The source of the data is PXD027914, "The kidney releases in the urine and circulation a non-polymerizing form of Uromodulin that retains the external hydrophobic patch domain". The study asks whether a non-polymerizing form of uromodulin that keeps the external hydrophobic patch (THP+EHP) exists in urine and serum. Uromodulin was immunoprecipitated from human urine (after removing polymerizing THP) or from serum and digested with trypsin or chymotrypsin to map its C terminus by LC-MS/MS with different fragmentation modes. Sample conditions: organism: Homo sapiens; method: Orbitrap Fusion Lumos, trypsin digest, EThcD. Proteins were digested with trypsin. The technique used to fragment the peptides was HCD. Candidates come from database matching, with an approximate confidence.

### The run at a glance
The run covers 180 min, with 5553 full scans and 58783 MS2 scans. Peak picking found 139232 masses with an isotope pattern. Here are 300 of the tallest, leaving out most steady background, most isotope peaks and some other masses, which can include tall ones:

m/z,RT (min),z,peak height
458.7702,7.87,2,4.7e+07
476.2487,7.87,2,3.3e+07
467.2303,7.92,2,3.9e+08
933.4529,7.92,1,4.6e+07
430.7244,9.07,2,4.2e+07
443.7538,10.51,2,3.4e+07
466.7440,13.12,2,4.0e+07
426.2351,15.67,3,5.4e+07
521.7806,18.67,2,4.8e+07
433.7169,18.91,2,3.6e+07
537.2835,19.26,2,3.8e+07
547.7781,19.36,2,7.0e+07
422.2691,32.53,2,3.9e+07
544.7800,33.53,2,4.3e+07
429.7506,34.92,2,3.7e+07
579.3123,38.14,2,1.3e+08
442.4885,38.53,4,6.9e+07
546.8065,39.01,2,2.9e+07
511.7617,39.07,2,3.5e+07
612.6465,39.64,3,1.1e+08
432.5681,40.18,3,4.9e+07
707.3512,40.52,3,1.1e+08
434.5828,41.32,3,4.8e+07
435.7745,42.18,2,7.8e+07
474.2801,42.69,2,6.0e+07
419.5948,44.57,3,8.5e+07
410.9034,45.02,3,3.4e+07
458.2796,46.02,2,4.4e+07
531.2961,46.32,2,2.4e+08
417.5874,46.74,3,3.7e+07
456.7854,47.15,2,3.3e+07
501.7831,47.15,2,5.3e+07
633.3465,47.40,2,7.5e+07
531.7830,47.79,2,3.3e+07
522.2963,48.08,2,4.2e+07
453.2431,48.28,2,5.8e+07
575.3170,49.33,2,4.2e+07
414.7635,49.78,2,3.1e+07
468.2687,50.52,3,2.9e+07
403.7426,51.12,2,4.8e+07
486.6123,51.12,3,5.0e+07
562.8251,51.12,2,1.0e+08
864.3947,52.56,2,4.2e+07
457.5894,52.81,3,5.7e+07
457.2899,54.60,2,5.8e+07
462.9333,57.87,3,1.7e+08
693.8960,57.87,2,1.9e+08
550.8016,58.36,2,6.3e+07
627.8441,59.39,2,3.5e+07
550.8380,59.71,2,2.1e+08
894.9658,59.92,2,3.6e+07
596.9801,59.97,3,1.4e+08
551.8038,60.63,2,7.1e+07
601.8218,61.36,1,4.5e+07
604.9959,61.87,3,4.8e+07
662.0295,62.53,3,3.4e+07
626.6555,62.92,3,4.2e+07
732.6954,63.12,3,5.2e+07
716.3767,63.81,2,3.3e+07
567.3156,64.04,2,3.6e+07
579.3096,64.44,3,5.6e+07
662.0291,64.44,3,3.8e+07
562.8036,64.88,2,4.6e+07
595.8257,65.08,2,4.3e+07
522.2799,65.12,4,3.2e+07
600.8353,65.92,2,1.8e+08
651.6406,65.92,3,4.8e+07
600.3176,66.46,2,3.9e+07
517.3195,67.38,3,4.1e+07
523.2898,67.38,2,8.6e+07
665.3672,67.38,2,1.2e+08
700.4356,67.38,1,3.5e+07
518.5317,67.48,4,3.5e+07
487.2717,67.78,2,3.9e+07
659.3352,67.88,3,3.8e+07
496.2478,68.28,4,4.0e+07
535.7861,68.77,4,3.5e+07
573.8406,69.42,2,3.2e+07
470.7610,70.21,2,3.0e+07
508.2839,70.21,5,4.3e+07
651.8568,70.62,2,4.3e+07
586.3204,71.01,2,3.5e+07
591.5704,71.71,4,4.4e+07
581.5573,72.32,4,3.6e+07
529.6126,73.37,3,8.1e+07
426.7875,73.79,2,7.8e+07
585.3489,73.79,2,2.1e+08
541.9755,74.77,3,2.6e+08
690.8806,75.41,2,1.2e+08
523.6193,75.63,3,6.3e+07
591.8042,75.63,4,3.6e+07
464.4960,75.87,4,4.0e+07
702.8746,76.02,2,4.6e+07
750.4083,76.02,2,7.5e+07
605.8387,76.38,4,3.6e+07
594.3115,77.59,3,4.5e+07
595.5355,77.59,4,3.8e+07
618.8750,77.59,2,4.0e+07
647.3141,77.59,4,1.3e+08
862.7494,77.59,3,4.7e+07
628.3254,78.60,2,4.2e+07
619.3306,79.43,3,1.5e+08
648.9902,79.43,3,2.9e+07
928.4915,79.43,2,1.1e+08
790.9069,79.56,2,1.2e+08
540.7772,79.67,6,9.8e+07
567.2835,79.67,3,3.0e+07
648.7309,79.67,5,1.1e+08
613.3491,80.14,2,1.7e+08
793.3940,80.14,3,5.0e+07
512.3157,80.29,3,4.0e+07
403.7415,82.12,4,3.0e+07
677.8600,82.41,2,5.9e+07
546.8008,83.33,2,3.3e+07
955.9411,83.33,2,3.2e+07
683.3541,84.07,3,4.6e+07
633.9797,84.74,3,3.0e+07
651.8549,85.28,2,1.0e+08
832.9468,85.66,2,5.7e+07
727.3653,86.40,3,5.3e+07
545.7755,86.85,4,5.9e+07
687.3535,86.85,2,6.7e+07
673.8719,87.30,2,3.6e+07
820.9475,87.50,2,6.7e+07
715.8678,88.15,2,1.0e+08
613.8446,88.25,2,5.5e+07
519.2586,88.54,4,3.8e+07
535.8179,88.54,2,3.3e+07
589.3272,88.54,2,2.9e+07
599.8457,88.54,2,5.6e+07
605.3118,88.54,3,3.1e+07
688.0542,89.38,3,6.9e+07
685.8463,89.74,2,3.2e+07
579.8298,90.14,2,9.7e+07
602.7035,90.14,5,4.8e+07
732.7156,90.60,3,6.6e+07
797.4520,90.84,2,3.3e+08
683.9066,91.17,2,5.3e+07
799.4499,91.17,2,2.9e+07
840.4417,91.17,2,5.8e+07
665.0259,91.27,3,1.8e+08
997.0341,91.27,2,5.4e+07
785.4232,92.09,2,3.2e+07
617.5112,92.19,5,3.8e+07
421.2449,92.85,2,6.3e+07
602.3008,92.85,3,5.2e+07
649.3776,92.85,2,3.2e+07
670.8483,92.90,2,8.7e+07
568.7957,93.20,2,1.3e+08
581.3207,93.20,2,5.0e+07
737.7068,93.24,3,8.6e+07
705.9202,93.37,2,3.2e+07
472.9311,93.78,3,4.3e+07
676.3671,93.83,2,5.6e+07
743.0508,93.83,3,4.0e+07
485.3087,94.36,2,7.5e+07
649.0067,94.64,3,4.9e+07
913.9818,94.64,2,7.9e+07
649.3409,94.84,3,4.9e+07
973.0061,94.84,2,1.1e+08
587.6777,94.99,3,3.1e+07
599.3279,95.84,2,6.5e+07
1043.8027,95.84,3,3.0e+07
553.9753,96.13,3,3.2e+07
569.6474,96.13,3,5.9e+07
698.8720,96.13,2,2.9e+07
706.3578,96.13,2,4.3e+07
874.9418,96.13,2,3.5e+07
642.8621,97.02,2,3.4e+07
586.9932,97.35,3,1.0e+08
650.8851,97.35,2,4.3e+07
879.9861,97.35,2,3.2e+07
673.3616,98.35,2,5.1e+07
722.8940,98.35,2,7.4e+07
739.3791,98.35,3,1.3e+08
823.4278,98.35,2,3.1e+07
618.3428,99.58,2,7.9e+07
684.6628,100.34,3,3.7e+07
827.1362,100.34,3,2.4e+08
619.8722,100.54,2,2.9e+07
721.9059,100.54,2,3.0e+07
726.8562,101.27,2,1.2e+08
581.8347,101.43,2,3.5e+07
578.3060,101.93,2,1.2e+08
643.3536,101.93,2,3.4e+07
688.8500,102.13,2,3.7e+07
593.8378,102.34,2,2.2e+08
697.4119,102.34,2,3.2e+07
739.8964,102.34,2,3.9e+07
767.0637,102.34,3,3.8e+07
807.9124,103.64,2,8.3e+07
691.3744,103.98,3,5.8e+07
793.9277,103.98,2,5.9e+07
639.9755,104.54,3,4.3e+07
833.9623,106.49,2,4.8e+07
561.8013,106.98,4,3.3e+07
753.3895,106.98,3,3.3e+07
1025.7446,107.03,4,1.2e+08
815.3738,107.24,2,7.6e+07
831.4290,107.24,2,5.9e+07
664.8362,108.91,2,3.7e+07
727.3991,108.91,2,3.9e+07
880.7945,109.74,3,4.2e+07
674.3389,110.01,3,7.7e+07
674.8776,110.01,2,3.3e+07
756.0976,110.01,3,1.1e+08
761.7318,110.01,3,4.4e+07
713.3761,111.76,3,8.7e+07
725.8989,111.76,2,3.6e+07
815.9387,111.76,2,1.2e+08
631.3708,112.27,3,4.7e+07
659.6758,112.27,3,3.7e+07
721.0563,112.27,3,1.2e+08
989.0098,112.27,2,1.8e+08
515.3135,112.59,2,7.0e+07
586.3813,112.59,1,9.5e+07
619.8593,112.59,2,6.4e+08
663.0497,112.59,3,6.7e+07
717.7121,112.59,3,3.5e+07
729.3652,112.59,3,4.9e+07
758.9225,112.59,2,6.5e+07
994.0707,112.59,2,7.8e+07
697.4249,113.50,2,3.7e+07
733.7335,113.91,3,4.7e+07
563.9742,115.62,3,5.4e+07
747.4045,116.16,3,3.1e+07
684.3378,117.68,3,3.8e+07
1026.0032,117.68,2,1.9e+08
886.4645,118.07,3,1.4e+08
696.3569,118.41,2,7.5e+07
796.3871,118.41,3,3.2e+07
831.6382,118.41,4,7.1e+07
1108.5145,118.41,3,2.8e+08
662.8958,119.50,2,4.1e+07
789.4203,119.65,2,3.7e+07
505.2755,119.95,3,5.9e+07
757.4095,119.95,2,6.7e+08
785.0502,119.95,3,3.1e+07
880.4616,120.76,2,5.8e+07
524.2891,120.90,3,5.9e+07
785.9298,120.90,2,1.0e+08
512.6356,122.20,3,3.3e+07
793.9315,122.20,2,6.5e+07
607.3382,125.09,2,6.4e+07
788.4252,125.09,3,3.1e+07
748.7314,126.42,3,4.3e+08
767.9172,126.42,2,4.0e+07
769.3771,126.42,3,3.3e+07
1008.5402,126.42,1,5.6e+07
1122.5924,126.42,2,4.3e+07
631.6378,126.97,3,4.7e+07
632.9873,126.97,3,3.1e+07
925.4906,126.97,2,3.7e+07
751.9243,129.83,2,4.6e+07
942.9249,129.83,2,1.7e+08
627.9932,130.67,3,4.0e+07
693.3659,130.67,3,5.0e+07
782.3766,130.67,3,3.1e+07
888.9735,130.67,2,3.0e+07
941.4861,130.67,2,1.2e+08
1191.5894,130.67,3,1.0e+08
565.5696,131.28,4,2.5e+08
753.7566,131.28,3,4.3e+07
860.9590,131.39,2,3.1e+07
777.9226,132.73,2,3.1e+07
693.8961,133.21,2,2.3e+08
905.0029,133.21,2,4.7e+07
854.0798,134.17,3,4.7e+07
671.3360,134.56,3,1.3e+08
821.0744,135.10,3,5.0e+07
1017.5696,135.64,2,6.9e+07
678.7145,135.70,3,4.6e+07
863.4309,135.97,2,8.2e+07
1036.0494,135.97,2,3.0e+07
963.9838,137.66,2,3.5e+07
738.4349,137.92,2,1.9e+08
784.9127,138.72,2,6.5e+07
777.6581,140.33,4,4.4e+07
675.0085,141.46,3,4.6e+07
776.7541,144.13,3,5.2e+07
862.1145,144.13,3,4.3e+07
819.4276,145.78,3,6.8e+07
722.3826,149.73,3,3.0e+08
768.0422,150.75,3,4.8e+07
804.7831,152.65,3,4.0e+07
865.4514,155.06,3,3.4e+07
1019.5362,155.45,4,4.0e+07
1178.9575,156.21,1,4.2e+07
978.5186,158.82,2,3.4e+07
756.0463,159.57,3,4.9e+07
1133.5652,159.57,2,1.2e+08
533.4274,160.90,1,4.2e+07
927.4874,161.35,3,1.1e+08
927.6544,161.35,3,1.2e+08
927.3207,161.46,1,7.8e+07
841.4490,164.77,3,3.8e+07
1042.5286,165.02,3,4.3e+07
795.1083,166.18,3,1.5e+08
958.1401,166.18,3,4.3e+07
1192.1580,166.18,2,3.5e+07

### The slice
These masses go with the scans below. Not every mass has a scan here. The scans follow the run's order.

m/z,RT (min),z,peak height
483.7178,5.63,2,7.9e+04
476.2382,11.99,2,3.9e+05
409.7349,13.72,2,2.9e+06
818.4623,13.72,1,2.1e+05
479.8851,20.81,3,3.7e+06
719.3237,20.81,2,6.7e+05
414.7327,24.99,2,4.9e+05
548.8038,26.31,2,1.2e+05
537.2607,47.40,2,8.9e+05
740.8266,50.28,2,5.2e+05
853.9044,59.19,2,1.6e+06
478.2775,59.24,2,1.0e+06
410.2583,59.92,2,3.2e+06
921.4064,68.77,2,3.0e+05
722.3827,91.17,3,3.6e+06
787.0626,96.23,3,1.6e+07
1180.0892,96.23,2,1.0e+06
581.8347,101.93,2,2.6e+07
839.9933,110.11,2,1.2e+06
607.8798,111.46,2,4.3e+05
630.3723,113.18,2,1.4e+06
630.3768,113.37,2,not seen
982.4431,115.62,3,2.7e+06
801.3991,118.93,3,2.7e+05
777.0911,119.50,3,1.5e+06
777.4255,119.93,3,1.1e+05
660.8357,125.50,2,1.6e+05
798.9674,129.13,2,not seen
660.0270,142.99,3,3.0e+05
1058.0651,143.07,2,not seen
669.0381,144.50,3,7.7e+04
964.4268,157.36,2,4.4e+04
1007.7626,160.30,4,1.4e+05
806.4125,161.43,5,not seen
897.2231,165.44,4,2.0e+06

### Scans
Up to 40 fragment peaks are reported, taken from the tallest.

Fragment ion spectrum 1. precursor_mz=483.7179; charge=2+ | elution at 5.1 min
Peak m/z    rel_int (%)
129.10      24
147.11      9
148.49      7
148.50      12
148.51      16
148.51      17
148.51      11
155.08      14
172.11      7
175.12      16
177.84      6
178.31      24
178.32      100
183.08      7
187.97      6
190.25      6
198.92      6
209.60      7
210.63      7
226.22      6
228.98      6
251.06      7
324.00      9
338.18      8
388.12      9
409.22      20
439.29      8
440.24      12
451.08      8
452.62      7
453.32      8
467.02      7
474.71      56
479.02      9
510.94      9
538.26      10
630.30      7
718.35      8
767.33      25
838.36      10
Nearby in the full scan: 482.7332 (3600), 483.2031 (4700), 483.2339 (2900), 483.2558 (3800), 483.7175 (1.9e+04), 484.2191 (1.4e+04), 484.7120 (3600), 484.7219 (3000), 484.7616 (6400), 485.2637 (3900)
Best candidate: QADNEAYR
Assignment confidence: 0.99
Fragment annotation:
precursor-H2O++: 474.71
y6: 767.33
y3: 409.22
y1: 175.12
y4: 538.26
y7: 838.36
y2: 338.18
b2-NH3: 183.08
a2: 172.11

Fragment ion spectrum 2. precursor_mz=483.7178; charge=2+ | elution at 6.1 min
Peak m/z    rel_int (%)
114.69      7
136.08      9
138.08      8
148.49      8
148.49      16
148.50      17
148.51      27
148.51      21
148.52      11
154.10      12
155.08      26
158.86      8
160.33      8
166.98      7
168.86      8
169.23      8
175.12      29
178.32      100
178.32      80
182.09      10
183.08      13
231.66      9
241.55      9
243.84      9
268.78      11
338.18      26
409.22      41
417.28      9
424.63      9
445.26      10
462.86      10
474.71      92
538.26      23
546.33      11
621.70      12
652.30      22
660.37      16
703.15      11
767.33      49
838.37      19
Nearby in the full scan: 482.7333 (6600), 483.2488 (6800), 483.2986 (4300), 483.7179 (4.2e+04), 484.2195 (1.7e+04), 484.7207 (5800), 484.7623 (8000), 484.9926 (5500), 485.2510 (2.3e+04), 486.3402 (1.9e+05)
Same precursor as scan 1. Recurring here: scan 1's y1, y2, y3, y4, y6 and y7.
Best candidate: QADNEAYR
Assignment confidence: 0.99
Fragment annotation:
precursor-H2O++: 474.71
y6: 767.33
y3: 409.22
y1: 175.12
y2: 338.18
y4: 538.26
y5: 652.30
y7: 838.37
b2-NH3: 183.08
b2-H2O: 182.09
Y immonium: 136.08

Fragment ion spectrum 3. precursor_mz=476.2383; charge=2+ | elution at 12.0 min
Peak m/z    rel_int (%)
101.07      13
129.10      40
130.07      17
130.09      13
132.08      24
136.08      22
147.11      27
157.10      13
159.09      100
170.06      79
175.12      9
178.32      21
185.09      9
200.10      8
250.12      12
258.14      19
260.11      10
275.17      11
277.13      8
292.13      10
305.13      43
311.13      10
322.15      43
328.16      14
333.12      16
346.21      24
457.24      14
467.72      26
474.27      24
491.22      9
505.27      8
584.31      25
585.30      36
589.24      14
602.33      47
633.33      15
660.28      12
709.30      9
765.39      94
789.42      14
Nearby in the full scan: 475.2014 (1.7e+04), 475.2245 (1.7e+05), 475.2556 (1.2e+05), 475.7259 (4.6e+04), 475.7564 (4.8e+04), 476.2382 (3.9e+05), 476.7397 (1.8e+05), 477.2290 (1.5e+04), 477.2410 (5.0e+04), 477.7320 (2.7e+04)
Best candidate: WYQQAQK
Assignment confidence: 0.99
Fragment annotation:
W immonium: 159.09
y6: 765.39
y5: 602.33
a2: 322.15
y1-H2O: 129.10
y5-NH3: 585.30
y1: 147.11
precursor-NH3++: 467.72
y3: 346.21
y4: 474.27
Y immonium: 136.08
y2-NH3: 258.14
y4-NH3: 457.24
b4-NH3: 589.24
QQA internal: 328.16
Q immonium: 101.07
y1-NH3: 130.09
b5-NH3: 660.28
y2: 275.17
YQ internal: 292.13
YQQA internal: 491.22
QA internal: 200.10

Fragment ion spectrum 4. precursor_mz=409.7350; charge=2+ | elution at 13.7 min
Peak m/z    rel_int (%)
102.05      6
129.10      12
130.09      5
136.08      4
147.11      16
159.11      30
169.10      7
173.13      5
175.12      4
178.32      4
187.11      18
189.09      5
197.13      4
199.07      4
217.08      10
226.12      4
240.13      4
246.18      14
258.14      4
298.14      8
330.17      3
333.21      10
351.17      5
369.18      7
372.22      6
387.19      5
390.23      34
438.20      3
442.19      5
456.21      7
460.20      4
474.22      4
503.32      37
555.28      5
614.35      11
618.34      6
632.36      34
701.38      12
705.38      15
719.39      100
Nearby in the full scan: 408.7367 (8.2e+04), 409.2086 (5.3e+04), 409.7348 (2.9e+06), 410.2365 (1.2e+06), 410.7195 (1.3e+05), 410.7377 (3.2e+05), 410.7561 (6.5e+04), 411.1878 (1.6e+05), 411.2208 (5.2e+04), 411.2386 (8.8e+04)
Best candidate: VSEIGSVK
Assignment confidence: 0.99
Fragment annotation:
y7: 719.39
y5: 503.32
y6: 632.36
y4: 390.23
a2: 159.11
b2: 187.11
y1: 147.11
y2: 246.18
y1-H2O: 129.10
y7-H2O: 701.38
y6-H2O: 614.35
y3: 333.21
SE internal: 217.08
b3-H2O: 298.14
b2-H2O: 169.10
E immonium: 102.05
y4-H2O: 372.22
SEIG internal: 387.19
SE-CO internal: 189.09
b6-H2O: 555.28
y1-NH3: 130.09
SE-H2O internal: 199.07
IGS internal: 258.14
IGS-H2O internal: 240.13
SEI internal: 330.17

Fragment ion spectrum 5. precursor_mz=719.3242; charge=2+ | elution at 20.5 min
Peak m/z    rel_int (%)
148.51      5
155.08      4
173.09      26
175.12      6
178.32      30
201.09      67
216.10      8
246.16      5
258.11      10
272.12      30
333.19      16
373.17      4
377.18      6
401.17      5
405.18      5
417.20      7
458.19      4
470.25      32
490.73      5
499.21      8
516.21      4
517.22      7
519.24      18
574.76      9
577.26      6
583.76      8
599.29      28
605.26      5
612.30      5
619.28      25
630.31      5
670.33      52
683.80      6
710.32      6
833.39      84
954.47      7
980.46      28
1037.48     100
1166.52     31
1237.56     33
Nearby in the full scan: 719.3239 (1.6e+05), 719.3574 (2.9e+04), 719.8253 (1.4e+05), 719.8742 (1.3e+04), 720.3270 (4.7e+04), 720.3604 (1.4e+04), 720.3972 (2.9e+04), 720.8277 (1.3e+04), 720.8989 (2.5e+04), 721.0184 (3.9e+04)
Best candidate: AEAEGFYAEHSAR
Assignment confidence: 0.99
Fragment annotation:
y9: 1037.48
y7: 833.39
b2: 201.09
y6: 670.33
y11: 1237.56
y4: 470.25
y10: 1166.52
b3: 272.12
y8: 980.46
y5: 599.29
a2: 173.09
y11++: 619.28
y9++: 519.24
y3: 333.19
AEG internal: 258.11
y10-H2O++: 574.76
y10++: 583.76
y7++: 417.20
precursor-H2O++: 710.32
y12++: 683.80
y1: 175.12
a6: 577.26
y8++: 490.73
b6: 605.26
y2: 246.16
b4: 401.17
AEGF internal: 405.18
b5: 458.19
a4: 373.17

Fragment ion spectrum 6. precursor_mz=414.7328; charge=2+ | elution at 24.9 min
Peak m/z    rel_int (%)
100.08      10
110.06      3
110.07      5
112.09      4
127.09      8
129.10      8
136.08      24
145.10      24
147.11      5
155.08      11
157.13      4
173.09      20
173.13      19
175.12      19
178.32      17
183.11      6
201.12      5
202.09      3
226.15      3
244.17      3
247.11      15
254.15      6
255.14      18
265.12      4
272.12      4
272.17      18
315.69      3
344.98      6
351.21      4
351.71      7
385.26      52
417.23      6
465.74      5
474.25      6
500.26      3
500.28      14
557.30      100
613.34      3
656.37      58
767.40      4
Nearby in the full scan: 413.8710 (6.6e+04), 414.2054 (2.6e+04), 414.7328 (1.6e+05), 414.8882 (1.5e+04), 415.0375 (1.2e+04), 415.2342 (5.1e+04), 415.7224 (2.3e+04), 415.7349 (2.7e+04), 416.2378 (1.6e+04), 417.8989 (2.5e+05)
Best candidate: ATVGDIPR
Assignment confidence: 0.99
Fragment annotation:
y6: 656.37
y3: 385.26
a2: 145.10
b2: 173.09
TV-CO internal: 173.13
y1: 175.12
y2-NH3: 255.14
y2: 272.17
y4: 500.28
b2-H2O: 155.08
b3-H2O: 254.15
TV-H2O internal: 183.11
TV internal: 201.12
R-NH3 immonium: 112.09
VGD internal: 272.12
a3: 244.17

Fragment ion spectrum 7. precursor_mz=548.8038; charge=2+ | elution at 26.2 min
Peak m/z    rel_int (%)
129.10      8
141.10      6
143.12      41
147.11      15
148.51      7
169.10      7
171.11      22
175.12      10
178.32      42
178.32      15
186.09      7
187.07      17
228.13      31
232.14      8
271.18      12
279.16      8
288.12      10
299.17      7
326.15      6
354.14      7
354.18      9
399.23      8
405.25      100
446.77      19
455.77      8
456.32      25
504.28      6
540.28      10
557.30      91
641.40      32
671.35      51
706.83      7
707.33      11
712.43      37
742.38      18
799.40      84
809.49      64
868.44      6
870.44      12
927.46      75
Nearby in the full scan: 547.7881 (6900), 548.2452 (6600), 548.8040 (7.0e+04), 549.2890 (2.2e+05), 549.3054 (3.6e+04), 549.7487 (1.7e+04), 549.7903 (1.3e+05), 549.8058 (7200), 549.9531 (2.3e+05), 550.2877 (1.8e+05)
Best candidate: ADTPAGQPVIK
Assignment confidence: 0.99
Fragment annotation:
y8++: 405.25
y8: 809.49
y7: 712.43
y6: 641.40
y4: 456.32
y9-H2O++: 446.77
b2: 187.07
y1: 147.11
b3: 288.12
PAGQ internal: 354.18
y1-H2O: 129.10
y9++: 455.77
y10-H2O++: 504.28
Further peaks fit a co-eluting peptide: GLGAGANPEVGR (2+, m/z 549.29): b2 171.11, y1 175.12, b3 228.13, y2 232.14, b4 299.17, y5 557.30, y6 671.35, y7 742.38, y8 799.40, y9 870.44, y10 927.46

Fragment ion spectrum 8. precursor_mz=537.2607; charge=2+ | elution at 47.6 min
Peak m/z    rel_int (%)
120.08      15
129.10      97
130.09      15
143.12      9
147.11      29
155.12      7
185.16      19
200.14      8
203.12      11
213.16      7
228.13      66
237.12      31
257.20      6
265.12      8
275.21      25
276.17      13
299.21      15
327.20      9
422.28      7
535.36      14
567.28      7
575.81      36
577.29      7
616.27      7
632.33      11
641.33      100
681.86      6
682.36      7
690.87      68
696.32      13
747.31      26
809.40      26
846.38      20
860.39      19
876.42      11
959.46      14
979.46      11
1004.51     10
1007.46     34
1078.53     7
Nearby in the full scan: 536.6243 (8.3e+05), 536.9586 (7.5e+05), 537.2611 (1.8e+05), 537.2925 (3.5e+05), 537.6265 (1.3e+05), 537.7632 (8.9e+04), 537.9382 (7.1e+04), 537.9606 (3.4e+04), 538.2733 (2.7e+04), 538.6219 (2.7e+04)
Best candidate: TYIESEFGK
Assignment confidence: 0.99
Fragment annotation:
y1-H2O: 129.10
a2: 237.12
y1: 147.11
y7: 809.40
F immonium: 120.08
y1-NH3: 130.09
y6: 696.32
b2: 265.12
y5: 567.28

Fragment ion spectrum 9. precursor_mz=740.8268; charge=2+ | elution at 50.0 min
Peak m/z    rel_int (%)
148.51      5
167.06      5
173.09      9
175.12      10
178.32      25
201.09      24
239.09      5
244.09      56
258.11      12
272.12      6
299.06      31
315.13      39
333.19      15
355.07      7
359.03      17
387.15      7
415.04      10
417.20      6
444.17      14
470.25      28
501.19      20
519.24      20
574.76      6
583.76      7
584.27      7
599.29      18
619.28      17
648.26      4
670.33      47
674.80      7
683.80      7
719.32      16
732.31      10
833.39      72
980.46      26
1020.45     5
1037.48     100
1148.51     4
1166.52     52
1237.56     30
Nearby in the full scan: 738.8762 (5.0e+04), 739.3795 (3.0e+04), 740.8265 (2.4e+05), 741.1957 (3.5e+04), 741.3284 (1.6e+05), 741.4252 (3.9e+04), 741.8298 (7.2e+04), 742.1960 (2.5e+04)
Relative to scan 5, this peptide measures about 43.01 Da heavier. The peaks in common include that scan's y8, y9, y9++, y10, y10++, y11, y11++ and y12++. Shifted by that mass: scan 5's b2 to 244.09, b3 to 315.13, b4 to 444.17, b5 to 501.19, b6 to 648.26.
Best candidate: (carb)-AEAEGFYAEHSAR
Assignment confidence: 0.90
Fragment annotation:
y9: 1037.48
y7: 833.39
b2: 244.09
y10: 1166.52
y6: 670.33
b3: 315.13
y11: 1237.56
y4: 470.25
y8: 980.46
EA internal: 201.09
b5: 501.19
y9++: 519.24
y5: 599.29
y11++: 619.28
y3: 333.19
b4: 444.17
AEG internal: 258.11
precursor-NH3++: 732.31
y1: 175.12
EA-CO internal: 173.09
y10++ 13C: 584.27
y12-H2O++: 674.80
y10++: 583.76
y12++: 683.80
EAEG internal: 387.15
y10-H2O++: 574.76
y7++: 417.20
y9-NH3: 1020.45
b6: 648.26
y10-H2O: 1148.51

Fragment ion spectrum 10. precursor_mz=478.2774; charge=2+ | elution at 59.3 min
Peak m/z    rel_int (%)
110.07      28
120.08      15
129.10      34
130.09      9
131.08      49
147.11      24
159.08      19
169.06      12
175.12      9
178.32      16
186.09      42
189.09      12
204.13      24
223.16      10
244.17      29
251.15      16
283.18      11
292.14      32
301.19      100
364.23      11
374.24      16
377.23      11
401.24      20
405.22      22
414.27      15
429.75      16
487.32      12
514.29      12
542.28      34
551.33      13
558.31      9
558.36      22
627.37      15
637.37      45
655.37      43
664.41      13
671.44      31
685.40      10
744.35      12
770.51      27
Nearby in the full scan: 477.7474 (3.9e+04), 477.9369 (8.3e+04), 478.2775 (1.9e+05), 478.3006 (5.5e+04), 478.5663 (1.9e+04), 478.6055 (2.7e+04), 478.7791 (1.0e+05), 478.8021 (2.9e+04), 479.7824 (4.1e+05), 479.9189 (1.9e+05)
Best candidate: PGHIHLPGK
Assignment confidence: 0.99
Fragment annotation:
y3: 301.19
b6: 655.37
b5: 542.28
y1-H2O: 129.10
b3: 292.14
H immonium: 110.07
y2: 204.13
y1: 147.11
b4: 405.22
y7++: 401.24
y8++: 429.75
HI internal: 251.15
a6: 627.37
y4: 414.27
y5: 551.33
y6: 664.41
a5: 514.29
IHL internal: 364.23
a4: 377.23
y3-H2O: 283.18
HI-CO internal: 223.16
y1-NH3: 130.09

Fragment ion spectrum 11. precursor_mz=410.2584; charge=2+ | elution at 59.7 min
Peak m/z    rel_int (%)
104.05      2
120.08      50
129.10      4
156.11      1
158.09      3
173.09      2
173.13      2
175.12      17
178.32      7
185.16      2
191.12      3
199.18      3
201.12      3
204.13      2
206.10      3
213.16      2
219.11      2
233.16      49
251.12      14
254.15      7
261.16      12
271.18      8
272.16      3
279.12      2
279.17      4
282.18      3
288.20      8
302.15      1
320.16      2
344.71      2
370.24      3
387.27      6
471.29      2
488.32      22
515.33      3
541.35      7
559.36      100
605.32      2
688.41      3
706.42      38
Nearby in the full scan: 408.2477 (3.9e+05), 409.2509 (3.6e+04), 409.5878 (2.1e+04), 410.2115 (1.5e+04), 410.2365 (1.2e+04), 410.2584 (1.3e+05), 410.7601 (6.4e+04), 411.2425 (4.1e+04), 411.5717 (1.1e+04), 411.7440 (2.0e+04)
Best candidate: LFATVLR
Assignment confidence: 0.98
Fragment annotation:
y5: 559.36
F immonium: 120.08
a2: 233.16
y6: 706.42
y4: 488.32
y1: 175.12
b2: 261.16
y2: 288.20
y2-NH3: 271.18
y5-H2O: 541.35
ATV-H2O internal: 254.15
y3: 387.27
FA-CO internal: 191.12
y3-NH3: 370.24
y6-H2O: 688.41
TV internal: 201.12
ATV internal: 272.16
y1-NH3: 158.09
FAT internal: 320.16
VL-CO internal: 185.16
FA internal: 219.11
y6-H2O++: 344.71
y4-NH3: 471.29
VL internal: 213.16
AT internal: 173.09
TV-CO internal: 173.13
FAT-H2O internal: 302.15

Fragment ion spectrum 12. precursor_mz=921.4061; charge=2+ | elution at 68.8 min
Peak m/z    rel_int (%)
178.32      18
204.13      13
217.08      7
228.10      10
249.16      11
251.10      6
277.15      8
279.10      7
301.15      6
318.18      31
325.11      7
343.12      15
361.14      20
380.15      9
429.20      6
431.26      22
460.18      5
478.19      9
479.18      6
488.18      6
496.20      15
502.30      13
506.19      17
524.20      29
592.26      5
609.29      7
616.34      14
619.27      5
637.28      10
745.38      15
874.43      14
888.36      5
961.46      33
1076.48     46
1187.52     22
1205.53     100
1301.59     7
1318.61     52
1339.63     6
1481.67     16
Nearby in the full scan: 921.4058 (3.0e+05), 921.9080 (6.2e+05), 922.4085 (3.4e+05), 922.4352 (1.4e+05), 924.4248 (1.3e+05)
Best candidate: GSTDYIEDSEENALNGK
Assignment confidence: 0.99
Fragment annotation:
y11: 1205.53
y12: 1318.61
y10: 1076.48
y9: 961.46
y3: 318.18
b5: 524.20
y11-H2O: 1187.52
y4: 431.26
b4: 361.14
b5-H2O: 506.19
y13: 1481.67
b4-H2O: 343.12
a5: 496.20
y7: 745.38
y8: 874.43
y6: 616.34
y2: 204.13
y5: 502.30
YI-CO internal: 249.16
b6: 637.28
b3-H2O: 228.10
TDY internal: 380.15
YI internal: 277.15
y12-NH3: 1301.59
TD internal: 217.08
a6: 609.29
DY internal: 279.10
y3-NH3: 301.15
DY-CO internal: 251.10
b6-H2O: 619.27

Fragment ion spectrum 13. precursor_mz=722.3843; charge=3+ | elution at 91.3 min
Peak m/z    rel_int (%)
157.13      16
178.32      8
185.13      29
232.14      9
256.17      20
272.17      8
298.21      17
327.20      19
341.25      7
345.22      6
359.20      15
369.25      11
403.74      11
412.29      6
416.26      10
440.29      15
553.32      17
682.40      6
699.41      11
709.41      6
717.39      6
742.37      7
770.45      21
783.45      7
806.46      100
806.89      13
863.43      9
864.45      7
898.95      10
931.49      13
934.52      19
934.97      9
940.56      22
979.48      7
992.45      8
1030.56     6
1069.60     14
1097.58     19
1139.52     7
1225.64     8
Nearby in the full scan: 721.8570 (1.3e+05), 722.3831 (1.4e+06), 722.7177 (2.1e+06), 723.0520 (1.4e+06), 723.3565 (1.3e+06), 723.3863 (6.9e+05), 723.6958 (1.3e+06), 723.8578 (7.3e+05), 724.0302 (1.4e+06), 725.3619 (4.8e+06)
Best candidate: LALAAIEEEQYQPGVHAIGR
Assignment confidence: 0.99
Fragment annotation:
y8: 806.46
b2: 185.13
ALA internal: 256.17
y10: 1097.58
y9: 934.52
ALAA internal: 327.20
b3: 298.21
y5: 553.32
a2: 157.13
b5: 440.29
y14++: 806.89
y8++: 403.74
b4: 369.25
y16++: 898.95
y4: 416.26
y15++: 863.43
y2: 232.14
y11: 1225.64
a4: 341.25
y13++: 742.37
a5: 412.29
y7: 709.41
y3: 345.22

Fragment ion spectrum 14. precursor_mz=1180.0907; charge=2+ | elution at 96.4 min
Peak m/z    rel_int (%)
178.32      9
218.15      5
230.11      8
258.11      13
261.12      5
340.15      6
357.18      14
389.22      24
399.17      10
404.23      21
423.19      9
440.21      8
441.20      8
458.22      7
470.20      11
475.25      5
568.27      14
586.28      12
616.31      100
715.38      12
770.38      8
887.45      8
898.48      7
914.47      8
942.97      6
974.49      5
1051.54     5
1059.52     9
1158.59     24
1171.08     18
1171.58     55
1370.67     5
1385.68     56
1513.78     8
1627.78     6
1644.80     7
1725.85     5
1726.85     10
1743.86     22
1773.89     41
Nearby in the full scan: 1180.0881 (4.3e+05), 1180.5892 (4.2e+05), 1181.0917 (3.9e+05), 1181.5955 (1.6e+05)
Best candidate: QEVTQPYKPSTWAQVPDWAK
Assignment confidence: 0.99
Fragment annotation:
y5: 616.31
y12: 1385.68
precursor-NH3++: 1171.58
y15: 1773.89
PYK internal: 389.22
b15: 1743.86
y3: 404.23
precursor-H2O++: 1171.08
b3: 357.18
b5-H2O: 568.27
b2: 258.11
b5: 586.28
y6: 715.38
PDWA internal: 470.20
b15-NH3: 1726.85
PDW internal: 399.17
b4-NH3: 441.20
y15++: 887.45
y13: 1513.78
a2: 230.11
b4-H2O: 440.21
y8: 914.47
b4: 458.22
b14: 1644.80
y16-NH3++: 942.97
b3-NH3: 340.15
b14-NH3: 1627.78
y2: 218.15
PY internal: 261.12
y18++: 1051.54
b8: 974.49
b15-H2O: 1725.85

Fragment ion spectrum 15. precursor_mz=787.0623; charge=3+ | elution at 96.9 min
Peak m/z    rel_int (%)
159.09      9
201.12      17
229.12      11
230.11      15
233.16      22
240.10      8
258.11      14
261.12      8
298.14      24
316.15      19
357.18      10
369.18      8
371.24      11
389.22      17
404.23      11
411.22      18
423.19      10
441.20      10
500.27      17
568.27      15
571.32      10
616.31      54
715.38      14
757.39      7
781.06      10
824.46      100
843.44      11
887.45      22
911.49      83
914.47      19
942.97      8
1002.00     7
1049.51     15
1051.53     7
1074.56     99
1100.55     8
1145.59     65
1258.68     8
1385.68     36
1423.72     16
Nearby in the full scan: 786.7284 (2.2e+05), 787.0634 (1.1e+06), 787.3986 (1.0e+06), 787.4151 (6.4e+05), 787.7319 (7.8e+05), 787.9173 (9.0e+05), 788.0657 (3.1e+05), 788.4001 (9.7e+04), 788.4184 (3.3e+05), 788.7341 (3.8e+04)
The same neutral mass as scan 14, at another charge. Shared peaks include that scan's b3, y3, y5, y6, y8, y12, y15++ and y18++.
Best candidate: QEVTQPYKPSTWAQVPDWAK
Assignment confidence: 0.99
Fragment annotation:
y5: 616.31
y12: 1385.68
y15++: 887.45
y8: 914.47
y2-NH3: 201.12
PYK internal: 389.22
b5-H2O: 568.27
a2: 230.11
b2: 258.11
y6: 715.38
y3: 404.23
y7: 843.44
b4-NH3: 441.20
precursor-H2O+++: 781.06
b3: 357.18
W immonium: 159.09
y16-NH3++: 942.97
y9: 1100.55
b2-H2O: 240.10
y13++: 757.39
y17++: 1002.00
y18++: 1051.53
Further peaks fit a co-eluting peptide: DLSLAYSPGVAEPVR (2+, m/z 787.42): b2 229.12, b3 316.15, y3 371.24, b5 500.27, y5 571.32, y8 824.46, y9 911.49, y10 1074.56, y11 1145.59, y12 1258.68

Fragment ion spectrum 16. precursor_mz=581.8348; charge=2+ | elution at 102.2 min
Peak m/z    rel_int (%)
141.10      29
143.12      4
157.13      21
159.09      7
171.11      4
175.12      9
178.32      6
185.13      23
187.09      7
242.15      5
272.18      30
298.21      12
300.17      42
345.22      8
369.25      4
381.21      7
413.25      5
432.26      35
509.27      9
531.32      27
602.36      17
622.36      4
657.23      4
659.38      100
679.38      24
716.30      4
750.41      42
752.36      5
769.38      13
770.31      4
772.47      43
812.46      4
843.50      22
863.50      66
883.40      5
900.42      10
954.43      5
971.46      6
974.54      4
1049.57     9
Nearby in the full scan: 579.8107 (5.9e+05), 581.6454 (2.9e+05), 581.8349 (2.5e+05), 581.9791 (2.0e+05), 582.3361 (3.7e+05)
Best candidate: IWLAGLGAYAK
Assignment confidence: 0.99
Fragment annotation:
y9: 863.50
y8: 750.41
b2: 300.17
y9++: 432.26
a2: 272.18
y7: 679.38
y5: 509.27
y10: 1049.57
y3: 381.21
W immonium: 159.09
b3: 413.25
LAG internal: 242.15
GL internal: 171.11
GL-CO internal: 143.12
y6: 622.36
Further peaks fit a co-eluting peptide: ALLAGNDNMALGAVSAVR (3+, m/z 581.64): y1 175.12, b2 185.13, b3 298.21, y3 345.22, b4 369.25, y5 531.32, y6 602.36, y7 659.38, b8 769.38, y8 772.47, y9 843.50, b9 900.42, b10 971.46, y10 974.54

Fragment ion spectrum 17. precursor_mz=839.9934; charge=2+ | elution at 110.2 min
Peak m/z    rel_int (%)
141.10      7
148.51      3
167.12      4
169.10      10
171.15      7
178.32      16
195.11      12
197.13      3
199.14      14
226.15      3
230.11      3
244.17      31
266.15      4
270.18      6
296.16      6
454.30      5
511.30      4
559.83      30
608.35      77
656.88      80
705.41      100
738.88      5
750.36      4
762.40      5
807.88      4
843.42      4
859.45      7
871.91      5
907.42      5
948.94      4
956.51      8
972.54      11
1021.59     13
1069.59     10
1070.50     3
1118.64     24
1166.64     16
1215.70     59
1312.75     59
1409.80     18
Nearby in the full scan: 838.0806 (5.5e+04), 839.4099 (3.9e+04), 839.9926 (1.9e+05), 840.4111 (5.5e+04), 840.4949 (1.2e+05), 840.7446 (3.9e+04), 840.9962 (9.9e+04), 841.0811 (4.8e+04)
Best candidate: VVAPPPPPVEELPLPK
Assignment confidence: 0.99
Fragment annotation:
y13++: 705.41
y12++: 656.88
y11++: 608.35
y12: 1312.75
y11: 1215.70
y2: 244.17
y10++: 559.83
y10: 1118.64
y13: 1409.80
b2: 199.14
y9: 1021.59
PP internal: 195.11
AP internal: 169.10
a2: 171.15
AP-CO internal: 141.10
b3: 270.18
y4: 454.30
y9++: 511.30
PP-CO internal: 167.12
APP internal: 266.15
y2-H2O: 226.15
PV internal: 197.13

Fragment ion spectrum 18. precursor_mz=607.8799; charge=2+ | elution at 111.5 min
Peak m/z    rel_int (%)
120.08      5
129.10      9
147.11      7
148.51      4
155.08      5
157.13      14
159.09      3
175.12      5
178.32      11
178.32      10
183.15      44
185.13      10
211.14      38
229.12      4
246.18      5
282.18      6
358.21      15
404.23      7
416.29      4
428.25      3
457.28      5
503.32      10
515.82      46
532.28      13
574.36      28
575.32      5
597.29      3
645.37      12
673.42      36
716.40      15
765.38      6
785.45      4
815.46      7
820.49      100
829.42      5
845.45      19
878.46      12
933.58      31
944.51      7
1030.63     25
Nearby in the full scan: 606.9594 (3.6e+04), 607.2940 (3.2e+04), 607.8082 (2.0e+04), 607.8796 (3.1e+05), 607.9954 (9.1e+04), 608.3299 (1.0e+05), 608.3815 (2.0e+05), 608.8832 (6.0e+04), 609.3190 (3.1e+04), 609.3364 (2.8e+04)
Best candidate: LAPLFVASGLVK
Assignment confidence: 0.99
Fragment annotation:
y8: 820.49
y10++: 515.82
PL-CO internal: 183.15
PL internal: 211.14
y7: 673.42
y9: 933.58
y6: 574.36
y10: 1030.63
PLF internal: 358.21
a2: 157.13
y5: 503.32
b2: 185.13
y1-H2O: 129.10
y1: 147.11
b3: 282.18
F immonium: 120.08
y2: 246.18
PLFV internal: 457.28
y4: 416.29

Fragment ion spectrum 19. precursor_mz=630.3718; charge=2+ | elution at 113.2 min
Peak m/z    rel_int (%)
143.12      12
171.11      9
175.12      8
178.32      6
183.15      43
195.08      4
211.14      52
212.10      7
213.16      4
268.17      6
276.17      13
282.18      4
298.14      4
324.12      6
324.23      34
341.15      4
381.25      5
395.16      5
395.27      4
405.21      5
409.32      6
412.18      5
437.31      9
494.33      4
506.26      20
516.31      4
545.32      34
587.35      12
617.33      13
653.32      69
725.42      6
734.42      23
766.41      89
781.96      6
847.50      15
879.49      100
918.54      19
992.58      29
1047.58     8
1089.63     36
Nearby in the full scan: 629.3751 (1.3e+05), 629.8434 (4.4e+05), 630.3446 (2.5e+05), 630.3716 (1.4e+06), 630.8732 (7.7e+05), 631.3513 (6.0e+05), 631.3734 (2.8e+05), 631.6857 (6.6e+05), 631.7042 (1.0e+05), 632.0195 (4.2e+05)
Best candidate: VAPLLLFTETR
Assignment confidence: 0.99
Fragment annotation:
y7: 879.49
y6: 766.41
y5: 653.32
PL internal: 211.14
PL-CO internal: 183.15
y9: 1089.63
y9++: 545.32
PLL internal: 324.23
y8: 992.58
y4: 506.26
y2: 276.17
a2: 143.12
PLLL internal: 437.31
b2: 171.11
y1: 175.12
b3: 268.17
y3: 405.21
b4: 381.25
APLL internal: 395.27
APL internal: 282.18
b5: 494.33

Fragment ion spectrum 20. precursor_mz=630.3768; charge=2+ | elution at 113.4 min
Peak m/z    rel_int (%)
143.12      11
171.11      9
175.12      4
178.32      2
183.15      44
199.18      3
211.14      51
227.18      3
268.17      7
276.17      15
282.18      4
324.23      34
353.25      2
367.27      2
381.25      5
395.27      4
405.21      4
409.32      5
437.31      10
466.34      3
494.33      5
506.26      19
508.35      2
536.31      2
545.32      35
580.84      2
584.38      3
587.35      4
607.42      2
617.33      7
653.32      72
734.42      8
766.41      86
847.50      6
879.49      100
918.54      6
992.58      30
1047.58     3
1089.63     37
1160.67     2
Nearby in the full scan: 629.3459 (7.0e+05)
Same precursor as scan 19 and at about the same time. The peaks in common include scan 19's y3, y4, y5, y6, y7, y8, y9 and y9++.
Best candidate: VAPLLLFTETR
Assignment confidence: 0.90
Fragment annotation:
y7: 879.49
y6: 766.41
y5: 653.32
PL internal: 211.14
PL-CO internal: 183.15
y9: 1089.63
y9++: 545.32
PLL internal: 324.23
y8: 992.58
y4: 506.26
y2: 276.17
a2: 143.12
PLLL internal: 437.31
b2: 171.11
b3: 268.17
b4: 381.25
b5: 494.33
y1: 175.12
y3: 405.21
APLL internal: 395.27
APL internal: 282.18
LL-CO internal: 199.18
LL internal: 227.18
PLLLF internal: 584.38
a5: 466.34
y10: 1160.67
a4: 353.25
b6: 607.42
y9-H2O++: 536.31
y10++: 580.84

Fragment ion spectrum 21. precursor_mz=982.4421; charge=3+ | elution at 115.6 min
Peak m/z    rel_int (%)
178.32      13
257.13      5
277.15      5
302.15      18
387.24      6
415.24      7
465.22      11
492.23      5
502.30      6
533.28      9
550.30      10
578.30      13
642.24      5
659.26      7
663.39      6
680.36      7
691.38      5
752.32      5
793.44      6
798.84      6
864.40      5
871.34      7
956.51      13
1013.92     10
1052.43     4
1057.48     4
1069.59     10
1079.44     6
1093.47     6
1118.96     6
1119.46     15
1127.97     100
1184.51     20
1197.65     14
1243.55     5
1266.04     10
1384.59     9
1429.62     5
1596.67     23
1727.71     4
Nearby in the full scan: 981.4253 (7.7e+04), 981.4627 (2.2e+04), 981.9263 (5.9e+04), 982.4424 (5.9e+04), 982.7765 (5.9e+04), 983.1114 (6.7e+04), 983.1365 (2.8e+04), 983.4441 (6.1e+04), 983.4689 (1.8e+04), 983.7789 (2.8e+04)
Best candidate: unassigned

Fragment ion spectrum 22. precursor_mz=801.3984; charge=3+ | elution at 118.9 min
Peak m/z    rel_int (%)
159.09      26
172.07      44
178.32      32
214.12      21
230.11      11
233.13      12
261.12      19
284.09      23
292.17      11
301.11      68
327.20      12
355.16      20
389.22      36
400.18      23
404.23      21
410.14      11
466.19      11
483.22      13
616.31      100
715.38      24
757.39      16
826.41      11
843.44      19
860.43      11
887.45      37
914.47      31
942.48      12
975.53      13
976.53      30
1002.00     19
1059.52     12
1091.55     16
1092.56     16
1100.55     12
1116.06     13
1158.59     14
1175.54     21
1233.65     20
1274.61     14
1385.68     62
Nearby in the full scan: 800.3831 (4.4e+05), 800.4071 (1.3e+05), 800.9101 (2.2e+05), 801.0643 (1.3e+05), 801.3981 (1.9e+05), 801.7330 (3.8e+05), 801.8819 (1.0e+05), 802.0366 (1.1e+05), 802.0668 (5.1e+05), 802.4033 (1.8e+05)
Relative to scan 14, this peptide measures about 43.01 Da heavier. The peaks in common include scan 14's y3, y5, y6, y8, y12 and y15++. Moved by the same mass: scan 14's b2 to 301.11, b3 to 400.18.
Best candidate: (carb)-QEVTQPYKPSTWAQVPDWAK
Assignment confidence: 0.90
Fragment annotation:
y5: 616.31
b2: 301.11
y12: 1385.68
b1: 172.07
y15++: 887.45
PYK internal: 389.22
y8: 914.47
W immonium: 159.09
y6: 715.38
b3: 400.18
b2-NH3: 284.09
y3: 404.23
y7: 843.44
PY internal: 261.12
y17++: 1002.00
y13++: 757.39
b4-H2O: 483.22
y19++: 1116.06
b16++: 942.48
PY-CO internal: 233.13
y9: 1100.55
y7-NH3: 826.41
TQ internal: 230.11
YK internal: 292.17

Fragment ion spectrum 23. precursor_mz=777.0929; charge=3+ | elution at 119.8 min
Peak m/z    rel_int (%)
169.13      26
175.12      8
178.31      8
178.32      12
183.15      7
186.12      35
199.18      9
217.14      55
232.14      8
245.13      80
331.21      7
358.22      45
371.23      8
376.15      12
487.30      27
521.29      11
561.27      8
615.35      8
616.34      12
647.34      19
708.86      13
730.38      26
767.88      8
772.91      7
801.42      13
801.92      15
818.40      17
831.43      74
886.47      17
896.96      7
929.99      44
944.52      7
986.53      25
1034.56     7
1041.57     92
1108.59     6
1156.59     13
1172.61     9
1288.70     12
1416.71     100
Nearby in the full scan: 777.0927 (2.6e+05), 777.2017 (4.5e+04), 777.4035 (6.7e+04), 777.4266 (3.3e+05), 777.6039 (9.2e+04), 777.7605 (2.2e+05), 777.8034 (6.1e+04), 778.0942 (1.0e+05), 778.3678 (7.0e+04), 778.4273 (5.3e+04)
Best candidate: LMLLSGIGKPYDPITNEGVVGR
Assignment confidence: 0.99
Fragment annotation:
y13: 1416.71
y10: 1041.57
b2: 245.13
y8: 831.43
a2: 217.14
b3: 358.22
y18++: 929.99
GK internal: 186.12
y5: 487.30
y7: 730.38
y19++: 986.53
y17++: 886.47
y15++ 13C: 801.92
y15++: 801.42
y11: 1156.59
y13++: 708.86
y6: 616.34
b12: 1288.70
PYD internal: 376.15
y10++: 521.29
LLSG internal: 371.23
b6: 615.35
y1: 175.12
y2: 232.14
y3: 331.21
y20-NH3++: 1034.56
y14++: 772.91
y9: 944.52
y21++: 1108.59

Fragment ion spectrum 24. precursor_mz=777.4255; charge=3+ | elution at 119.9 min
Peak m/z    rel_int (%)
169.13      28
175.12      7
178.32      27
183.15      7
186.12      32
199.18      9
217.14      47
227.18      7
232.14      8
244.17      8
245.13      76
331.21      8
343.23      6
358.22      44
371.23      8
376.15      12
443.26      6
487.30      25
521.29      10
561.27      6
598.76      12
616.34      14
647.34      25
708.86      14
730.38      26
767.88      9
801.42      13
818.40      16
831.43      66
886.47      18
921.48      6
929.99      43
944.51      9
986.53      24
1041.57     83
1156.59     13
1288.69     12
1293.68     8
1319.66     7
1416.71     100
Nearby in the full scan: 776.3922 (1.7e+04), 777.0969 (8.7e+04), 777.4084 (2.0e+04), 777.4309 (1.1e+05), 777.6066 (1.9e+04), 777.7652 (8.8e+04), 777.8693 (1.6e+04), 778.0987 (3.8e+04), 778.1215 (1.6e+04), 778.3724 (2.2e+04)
Best candidate: LMLLSGIGKPYDPITNEGVVGR via the M+1 peak
Assignment confidence: 0.99
Fragment annotation:
y13: 1416.71
y10: 1041.57
b2: 245.13
y8: 831.43
a2: 217.14
b3: 358.22
y18++: 929.99
GK internal: 186.12
y7: 730.38
y5: 487.30
y19++: 986.53
y17++: 886.47
y6: 616.34
y13++: 708.86
y15++: 801.42
y11: 1156.59
PYD internal: 376.15
b12: 1288.69
y10++: 521.29
y9: 944.51
LL-CO internal: 199.18
LLSG internal: 371.23
y3: 331.21
y2: 232.14
y1: 175.12
LL internal: 227.18
y12: 1319.66
y18-NH3++: 921.48

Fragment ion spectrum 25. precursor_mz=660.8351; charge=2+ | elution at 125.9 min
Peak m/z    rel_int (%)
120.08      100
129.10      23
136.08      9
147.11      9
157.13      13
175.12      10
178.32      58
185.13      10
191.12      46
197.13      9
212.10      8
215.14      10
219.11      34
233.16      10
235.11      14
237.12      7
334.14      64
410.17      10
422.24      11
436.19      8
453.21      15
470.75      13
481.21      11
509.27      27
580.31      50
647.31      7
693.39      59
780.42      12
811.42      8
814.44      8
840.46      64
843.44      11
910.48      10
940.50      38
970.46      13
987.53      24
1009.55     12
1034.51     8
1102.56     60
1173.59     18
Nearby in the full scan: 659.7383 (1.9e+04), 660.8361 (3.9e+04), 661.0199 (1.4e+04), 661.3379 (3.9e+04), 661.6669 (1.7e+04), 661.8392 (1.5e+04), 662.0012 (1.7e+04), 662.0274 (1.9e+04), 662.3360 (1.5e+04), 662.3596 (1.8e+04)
Best candidate: FADFFIASGFAK
Assignment confidence: 0.99
Fragment annotation:
F immonium: 120.08
b3: 334.14
y8: 840.46
y10: 1102.56
y7: 693.39
y6: 580.31
a2: 191.12
b2: 219.11
y5: 509.27
y9: 987.53
y1-H2O: 129.10
y11: 1173.59
a4: 453.21
IA-CO internal: 157.13
y4: 422.24
b4: 481.21
IA internal: 185.13
DFF internal: 410.17
y1: 147.11

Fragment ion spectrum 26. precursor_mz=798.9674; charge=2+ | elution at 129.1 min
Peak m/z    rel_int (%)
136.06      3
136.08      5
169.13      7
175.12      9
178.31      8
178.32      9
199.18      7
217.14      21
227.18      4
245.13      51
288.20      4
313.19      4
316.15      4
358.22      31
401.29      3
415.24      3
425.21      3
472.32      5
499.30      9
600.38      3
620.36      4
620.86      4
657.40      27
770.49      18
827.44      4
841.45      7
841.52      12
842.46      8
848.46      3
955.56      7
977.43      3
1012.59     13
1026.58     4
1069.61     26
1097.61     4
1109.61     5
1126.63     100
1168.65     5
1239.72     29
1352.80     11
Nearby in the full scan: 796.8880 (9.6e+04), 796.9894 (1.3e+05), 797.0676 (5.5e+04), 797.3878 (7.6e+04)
Best candidate: LMLLGGGNALGQALIR
Assignment confidence: 0.99
Fragment annotation:
y12: 1126.63
b2: 245.13
b3: 358.22
y13: 1239.72
y6: 657.40
y11: 1069.61
a2: 217.14
y7: 770.49
y10: 1012.59
y8: 841.52
y14: 1352.80
y1: 175.12
y9: 955.56
LL-CO internal: 199.18
y4: 472.32
y12-NH3: 1109.61
LL internal: 227.18
y2: 288.20
b9: 827.44
y13++ 13C: 620.86
y13++: 620.36
y3: 401.29
MLLG internal: 415.24
y5: 600.38

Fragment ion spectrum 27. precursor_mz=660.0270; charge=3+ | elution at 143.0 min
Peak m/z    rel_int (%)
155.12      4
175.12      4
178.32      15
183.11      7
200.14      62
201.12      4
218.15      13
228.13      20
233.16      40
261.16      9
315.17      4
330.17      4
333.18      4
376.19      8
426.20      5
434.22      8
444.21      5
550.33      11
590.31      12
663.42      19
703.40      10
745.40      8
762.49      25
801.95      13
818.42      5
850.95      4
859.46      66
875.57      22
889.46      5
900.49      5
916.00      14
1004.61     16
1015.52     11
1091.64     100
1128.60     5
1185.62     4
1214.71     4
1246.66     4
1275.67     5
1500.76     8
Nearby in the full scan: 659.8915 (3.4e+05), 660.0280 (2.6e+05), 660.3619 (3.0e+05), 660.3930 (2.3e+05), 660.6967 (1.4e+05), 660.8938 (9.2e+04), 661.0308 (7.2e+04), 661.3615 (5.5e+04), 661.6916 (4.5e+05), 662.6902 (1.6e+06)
Best candidate: FLDLSRPFLADLGVTDAK
Assignment confidence: 0.99
Fragment annotation:
y16++: 859.46
y2-H2O: 200.14
a2: 233.16
y17++: 916.00
y2: 218.15
y15++: 801.95
y6: 590.31
y7: 703.40
b2: 261.16
b3: 376.19
y4: 434.22
y14++: 745.40
y8: 818.42
y9: 889.46
b11: 1275.67
y16-NH3++: 850.95
y2-NH3: 201.12
y12: 1246.66
y3-H2O: 315.17
y3: 333.18
Further peaks fit a co-eluting peptide: NISELVIYLVR (2+, m/z 659.89): y1 175.12, b2 228.13, b4 444.21, y4 550.33, y5 663.42, y6 762.49, y7 875.57, y8 1004.61, y9 1091.64

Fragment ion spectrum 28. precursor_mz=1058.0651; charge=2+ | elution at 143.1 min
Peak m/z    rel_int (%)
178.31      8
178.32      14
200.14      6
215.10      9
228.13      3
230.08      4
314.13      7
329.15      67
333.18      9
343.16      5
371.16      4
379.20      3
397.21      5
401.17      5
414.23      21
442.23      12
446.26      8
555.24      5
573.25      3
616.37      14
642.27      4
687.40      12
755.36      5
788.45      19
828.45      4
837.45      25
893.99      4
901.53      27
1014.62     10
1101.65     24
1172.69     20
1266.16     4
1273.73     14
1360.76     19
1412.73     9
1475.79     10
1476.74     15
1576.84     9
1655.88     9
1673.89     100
Best candidate: VDNLPTDSTASILTAGLLGEK
Assignment confidence: 0.99
Fragment annotation:
y17: 1673.89
b3: 329.15
y9: 901.53
y17++: 837.45
y11: 1101.65
a4: 414.23
y12: 1172.69
y8: 788.45
y14: 1360.76
y6: 616.37
y13: 1273.73
y7: 687.40
b4: 442.23
y10: 1014.62
y15: 1475.79
y16: 1576.84
y3: 333.18
b2: 215.10
y17-H2O: 1655.88
y4: 446.26
PTD internal: 314.13
NL-CO internal: 200.14
b7: 755.36
PTDS internal: 401.17
DNL internal: 343.16
y18++: 893.99
y17-H2O++: 828.45
DN internal: 230.08
PTDSTA internal: 573.25
NL internal: 228.13

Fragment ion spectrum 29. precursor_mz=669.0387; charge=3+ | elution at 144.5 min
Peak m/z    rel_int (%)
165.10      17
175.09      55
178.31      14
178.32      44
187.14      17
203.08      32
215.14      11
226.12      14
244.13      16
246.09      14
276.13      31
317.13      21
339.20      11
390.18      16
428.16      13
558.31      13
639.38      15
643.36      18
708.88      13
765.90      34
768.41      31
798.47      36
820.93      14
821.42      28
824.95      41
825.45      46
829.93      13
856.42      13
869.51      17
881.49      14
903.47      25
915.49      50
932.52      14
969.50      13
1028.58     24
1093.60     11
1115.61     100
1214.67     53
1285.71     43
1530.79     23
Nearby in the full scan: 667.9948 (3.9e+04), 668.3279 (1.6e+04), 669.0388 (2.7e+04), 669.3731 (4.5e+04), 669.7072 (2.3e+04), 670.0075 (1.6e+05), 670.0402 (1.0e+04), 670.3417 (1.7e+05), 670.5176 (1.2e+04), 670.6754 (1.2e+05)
Best candidate: AATLLEELASHAPAVLEAAK
Assignment confidence: 0.90
Fragment annotation:
y16++ 13C: 825.45
y16++: 824.95
y8: 798.47
y15++: 768.41
y9: 869.51
b3: 244.13
y17++: 881.49
b3-H2O: 226.12
y11: 1093.60
b4-H2O: 339.20
Further peaks fit a co-eluting peptide: AMFQNMAVSLFEHELIK (3+, m/z 670.01): b2 203.08, y5 639.38, y7 915.49, y8 1028.58, y9 1115.61, y10 1214.67, y11 1285.71, y13 1530.79

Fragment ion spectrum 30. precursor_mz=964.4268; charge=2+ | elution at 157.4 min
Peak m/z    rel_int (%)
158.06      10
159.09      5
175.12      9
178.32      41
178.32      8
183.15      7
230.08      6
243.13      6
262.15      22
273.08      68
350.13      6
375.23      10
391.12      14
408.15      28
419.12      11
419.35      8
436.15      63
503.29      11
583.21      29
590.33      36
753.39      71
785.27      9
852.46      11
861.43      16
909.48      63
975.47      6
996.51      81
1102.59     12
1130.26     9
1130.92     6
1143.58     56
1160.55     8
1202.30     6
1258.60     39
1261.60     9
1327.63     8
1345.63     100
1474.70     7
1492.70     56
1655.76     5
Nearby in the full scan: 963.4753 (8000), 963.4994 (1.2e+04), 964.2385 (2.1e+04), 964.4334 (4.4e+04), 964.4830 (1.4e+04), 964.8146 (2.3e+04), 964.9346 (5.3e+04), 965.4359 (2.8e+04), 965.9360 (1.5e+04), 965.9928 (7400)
Best candidate: (carb)-NDYFSDFSGVYSQISR
Assignment confidence: 0.90
Fragment annotation:
y12: 1345.63
y9: 996.51
y6: 753.39
b2: 273.08
y8: 909.48
b3: 436.15
y10: 1143.58
y13: 1492.70
y11: 1258.60
y5: 590.33
b4: 583.21
a3: 408.15
y2: 262.15
y4: 503.29
y7: 852.46
b3-NH3: 419.12
y3: 375.23
b1: 158.06
b6: 785.27
y1: 175.12
y12-H2O: 1327.63
y13-H2O: 1474.70
FSD internal: 350.13
y14: 1655.76

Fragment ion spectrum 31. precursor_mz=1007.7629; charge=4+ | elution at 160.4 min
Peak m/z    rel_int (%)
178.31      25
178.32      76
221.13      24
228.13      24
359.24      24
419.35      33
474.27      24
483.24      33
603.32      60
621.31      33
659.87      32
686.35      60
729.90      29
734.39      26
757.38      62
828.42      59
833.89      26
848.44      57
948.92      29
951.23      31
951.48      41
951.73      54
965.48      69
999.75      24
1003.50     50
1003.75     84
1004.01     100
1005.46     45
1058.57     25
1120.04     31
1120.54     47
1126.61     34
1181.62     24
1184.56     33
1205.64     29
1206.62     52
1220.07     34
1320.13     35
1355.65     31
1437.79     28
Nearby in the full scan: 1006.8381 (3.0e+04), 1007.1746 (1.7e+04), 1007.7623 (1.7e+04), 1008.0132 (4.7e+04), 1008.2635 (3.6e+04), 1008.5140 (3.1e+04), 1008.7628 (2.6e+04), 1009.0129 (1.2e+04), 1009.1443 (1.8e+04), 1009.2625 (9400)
Best candidate: NIGQHALNPLFIASLAETKLDDIAEEC(cam)VHAAPDDLAR
Assignment confidence: 0.50
Alternatives: NIGQHALNPLFIASIAETKLDDIAEEC(cam)VHAAPDDLAR (prob. 0.50)
These differ only by I and L, which have the same mass.
Fragment annotation, taking the likeliest candidate:
precursor-NH3++++ 13C2: 1004.01
precursor-NH3++++ 13C: 1003.75
y9: 965.48
y7: 757.38
y6: 686.35
b11++: 603.32
y8: 828.42
b8: 848.44
precursor-NH3++++: 1003.50
y20++ 13C: 1120.54
y18++: 1005.46
y24++: 1320.13
y22++: 1220.07
y9++: 483.24
y21++: 1184.56
b6: 621.31
b12++: 659.87
y20++: 1120.04
y25++: 1355.65
y17++: 948.92
b11: 1205.64
b14-H2O++: 729.90
y15++: 833.89
b7: 734.39
b10: 1058.57
y4: 474.27
b2: 228.13
y3: 359.24
b22++: 1181.62

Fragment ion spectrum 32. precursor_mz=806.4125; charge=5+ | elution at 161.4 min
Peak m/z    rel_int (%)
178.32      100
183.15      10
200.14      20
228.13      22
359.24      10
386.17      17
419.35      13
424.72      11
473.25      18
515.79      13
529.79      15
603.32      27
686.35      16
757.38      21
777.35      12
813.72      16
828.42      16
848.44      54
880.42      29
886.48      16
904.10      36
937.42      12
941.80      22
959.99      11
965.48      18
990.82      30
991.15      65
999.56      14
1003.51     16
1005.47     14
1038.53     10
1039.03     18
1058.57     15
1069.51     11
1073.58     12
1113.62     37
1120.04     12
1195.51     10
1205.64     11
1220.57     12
Best candidate: NIGQHALNPLFIASLAETKLDDIAEEC(cam)VHAAPDDLAR
Assignment confidence: 0.45
Alternatives: NIGQHALNPLFIASIAETKLDDIAEEC(cam)VHAAPDDLAR (prob. 0.45)
These differ only by I and L, which have the same mass.
Fragment annotation, taking the likeliest candidate:
y27+++ 13C: 991.15
b8: 848.44
y25+++: 904.10
y27+++: 990.82
y24+++: 880.42
b11++: 603.32
y26+++: 941.80
b2: 228.13
y7: 757.38
a2: 200.14
b9++: 473.25
y9: 965.48
b17-H2O++: 886.48
y8: 828.42
y6: 686.35
y22+++: 813.72
b10++: 529.79
b10: 1058.57
y18++: 1005.47
y20++: 1120.04
y14++: 777.35
b11: 1205.64
b8++: 424.72
y19++: 1069.51
y3: 359.24

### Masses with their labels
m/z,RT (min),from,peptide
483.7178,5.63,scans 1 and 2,QADNEAYR
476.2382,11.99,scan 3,WYQQAQK
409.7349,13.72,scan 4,VSEIGSVK
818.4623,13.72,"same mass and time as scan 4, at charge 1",VSEIGSVK
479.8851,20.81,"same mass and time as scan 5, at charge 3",AEAEGFYAEHSAR
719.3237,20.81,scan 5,AEAEGFYAEHSAR
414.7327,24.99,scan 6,ATVGDIPR
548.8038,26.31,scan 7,ADTPAGQPVIK
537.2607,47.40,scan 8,TYIESEFGK
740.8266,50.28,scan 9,(carb)-AEAEGFYAEHSAR
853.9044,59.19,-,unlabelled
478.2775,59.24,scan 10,PGHIHLPGK
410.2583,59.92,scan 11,LFATVLR
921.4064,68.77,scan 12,GSTDYIEDSEENALNGK
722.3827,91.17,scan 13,LALAAIEEEQYQPGVHAIGR
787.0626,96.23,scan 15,QEVTQPYKPSTWAQVPDWAK
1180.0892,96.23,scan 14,QEVTQPYKPSTWAQVPDWAK
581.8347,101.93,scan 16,IWLAGLGAYAK
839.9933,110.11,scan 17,VVAPPPPPVEELPLPK
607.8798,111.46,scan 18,LAPLFVASGLVK
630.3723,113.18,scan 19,VAPLLLFTETR
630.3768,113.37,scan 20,VAPLLLFTETR
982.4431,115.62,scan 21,unlabelled
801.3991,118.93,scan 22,(carb)-QEVTQPYKPSTWAQVPDWAK
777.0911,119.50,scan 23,LMLLSGIGKPYDPITNEGVVGR
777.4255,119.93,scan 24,LMLLSGIGKPYDPITNEGVVGR via the M+1 peak
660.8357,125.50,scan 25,FADFFIASGFAK
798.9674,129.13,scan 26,LMLLGGGNALGQALIR
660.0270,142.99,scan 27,FLDLSRPFLADLGVTDAK
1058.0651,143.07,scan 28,VDNLPTDSTASILTAGLLGEK
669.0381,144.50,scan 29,AATLLEELASHAPAVLEAAK
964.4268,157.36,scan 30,(carb)-NDYFSDFSGVYSQISR
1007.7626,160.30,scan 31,NIGQHALNPLFIASLAETKLDDIAEEC(cam)VHAAPDDLAR (I or L uncertain)
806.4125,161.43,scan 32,NIGQHALNPLFIASLAETKLDDIAEEC(cam)VHAAPDDLAR (I or L uncertain)
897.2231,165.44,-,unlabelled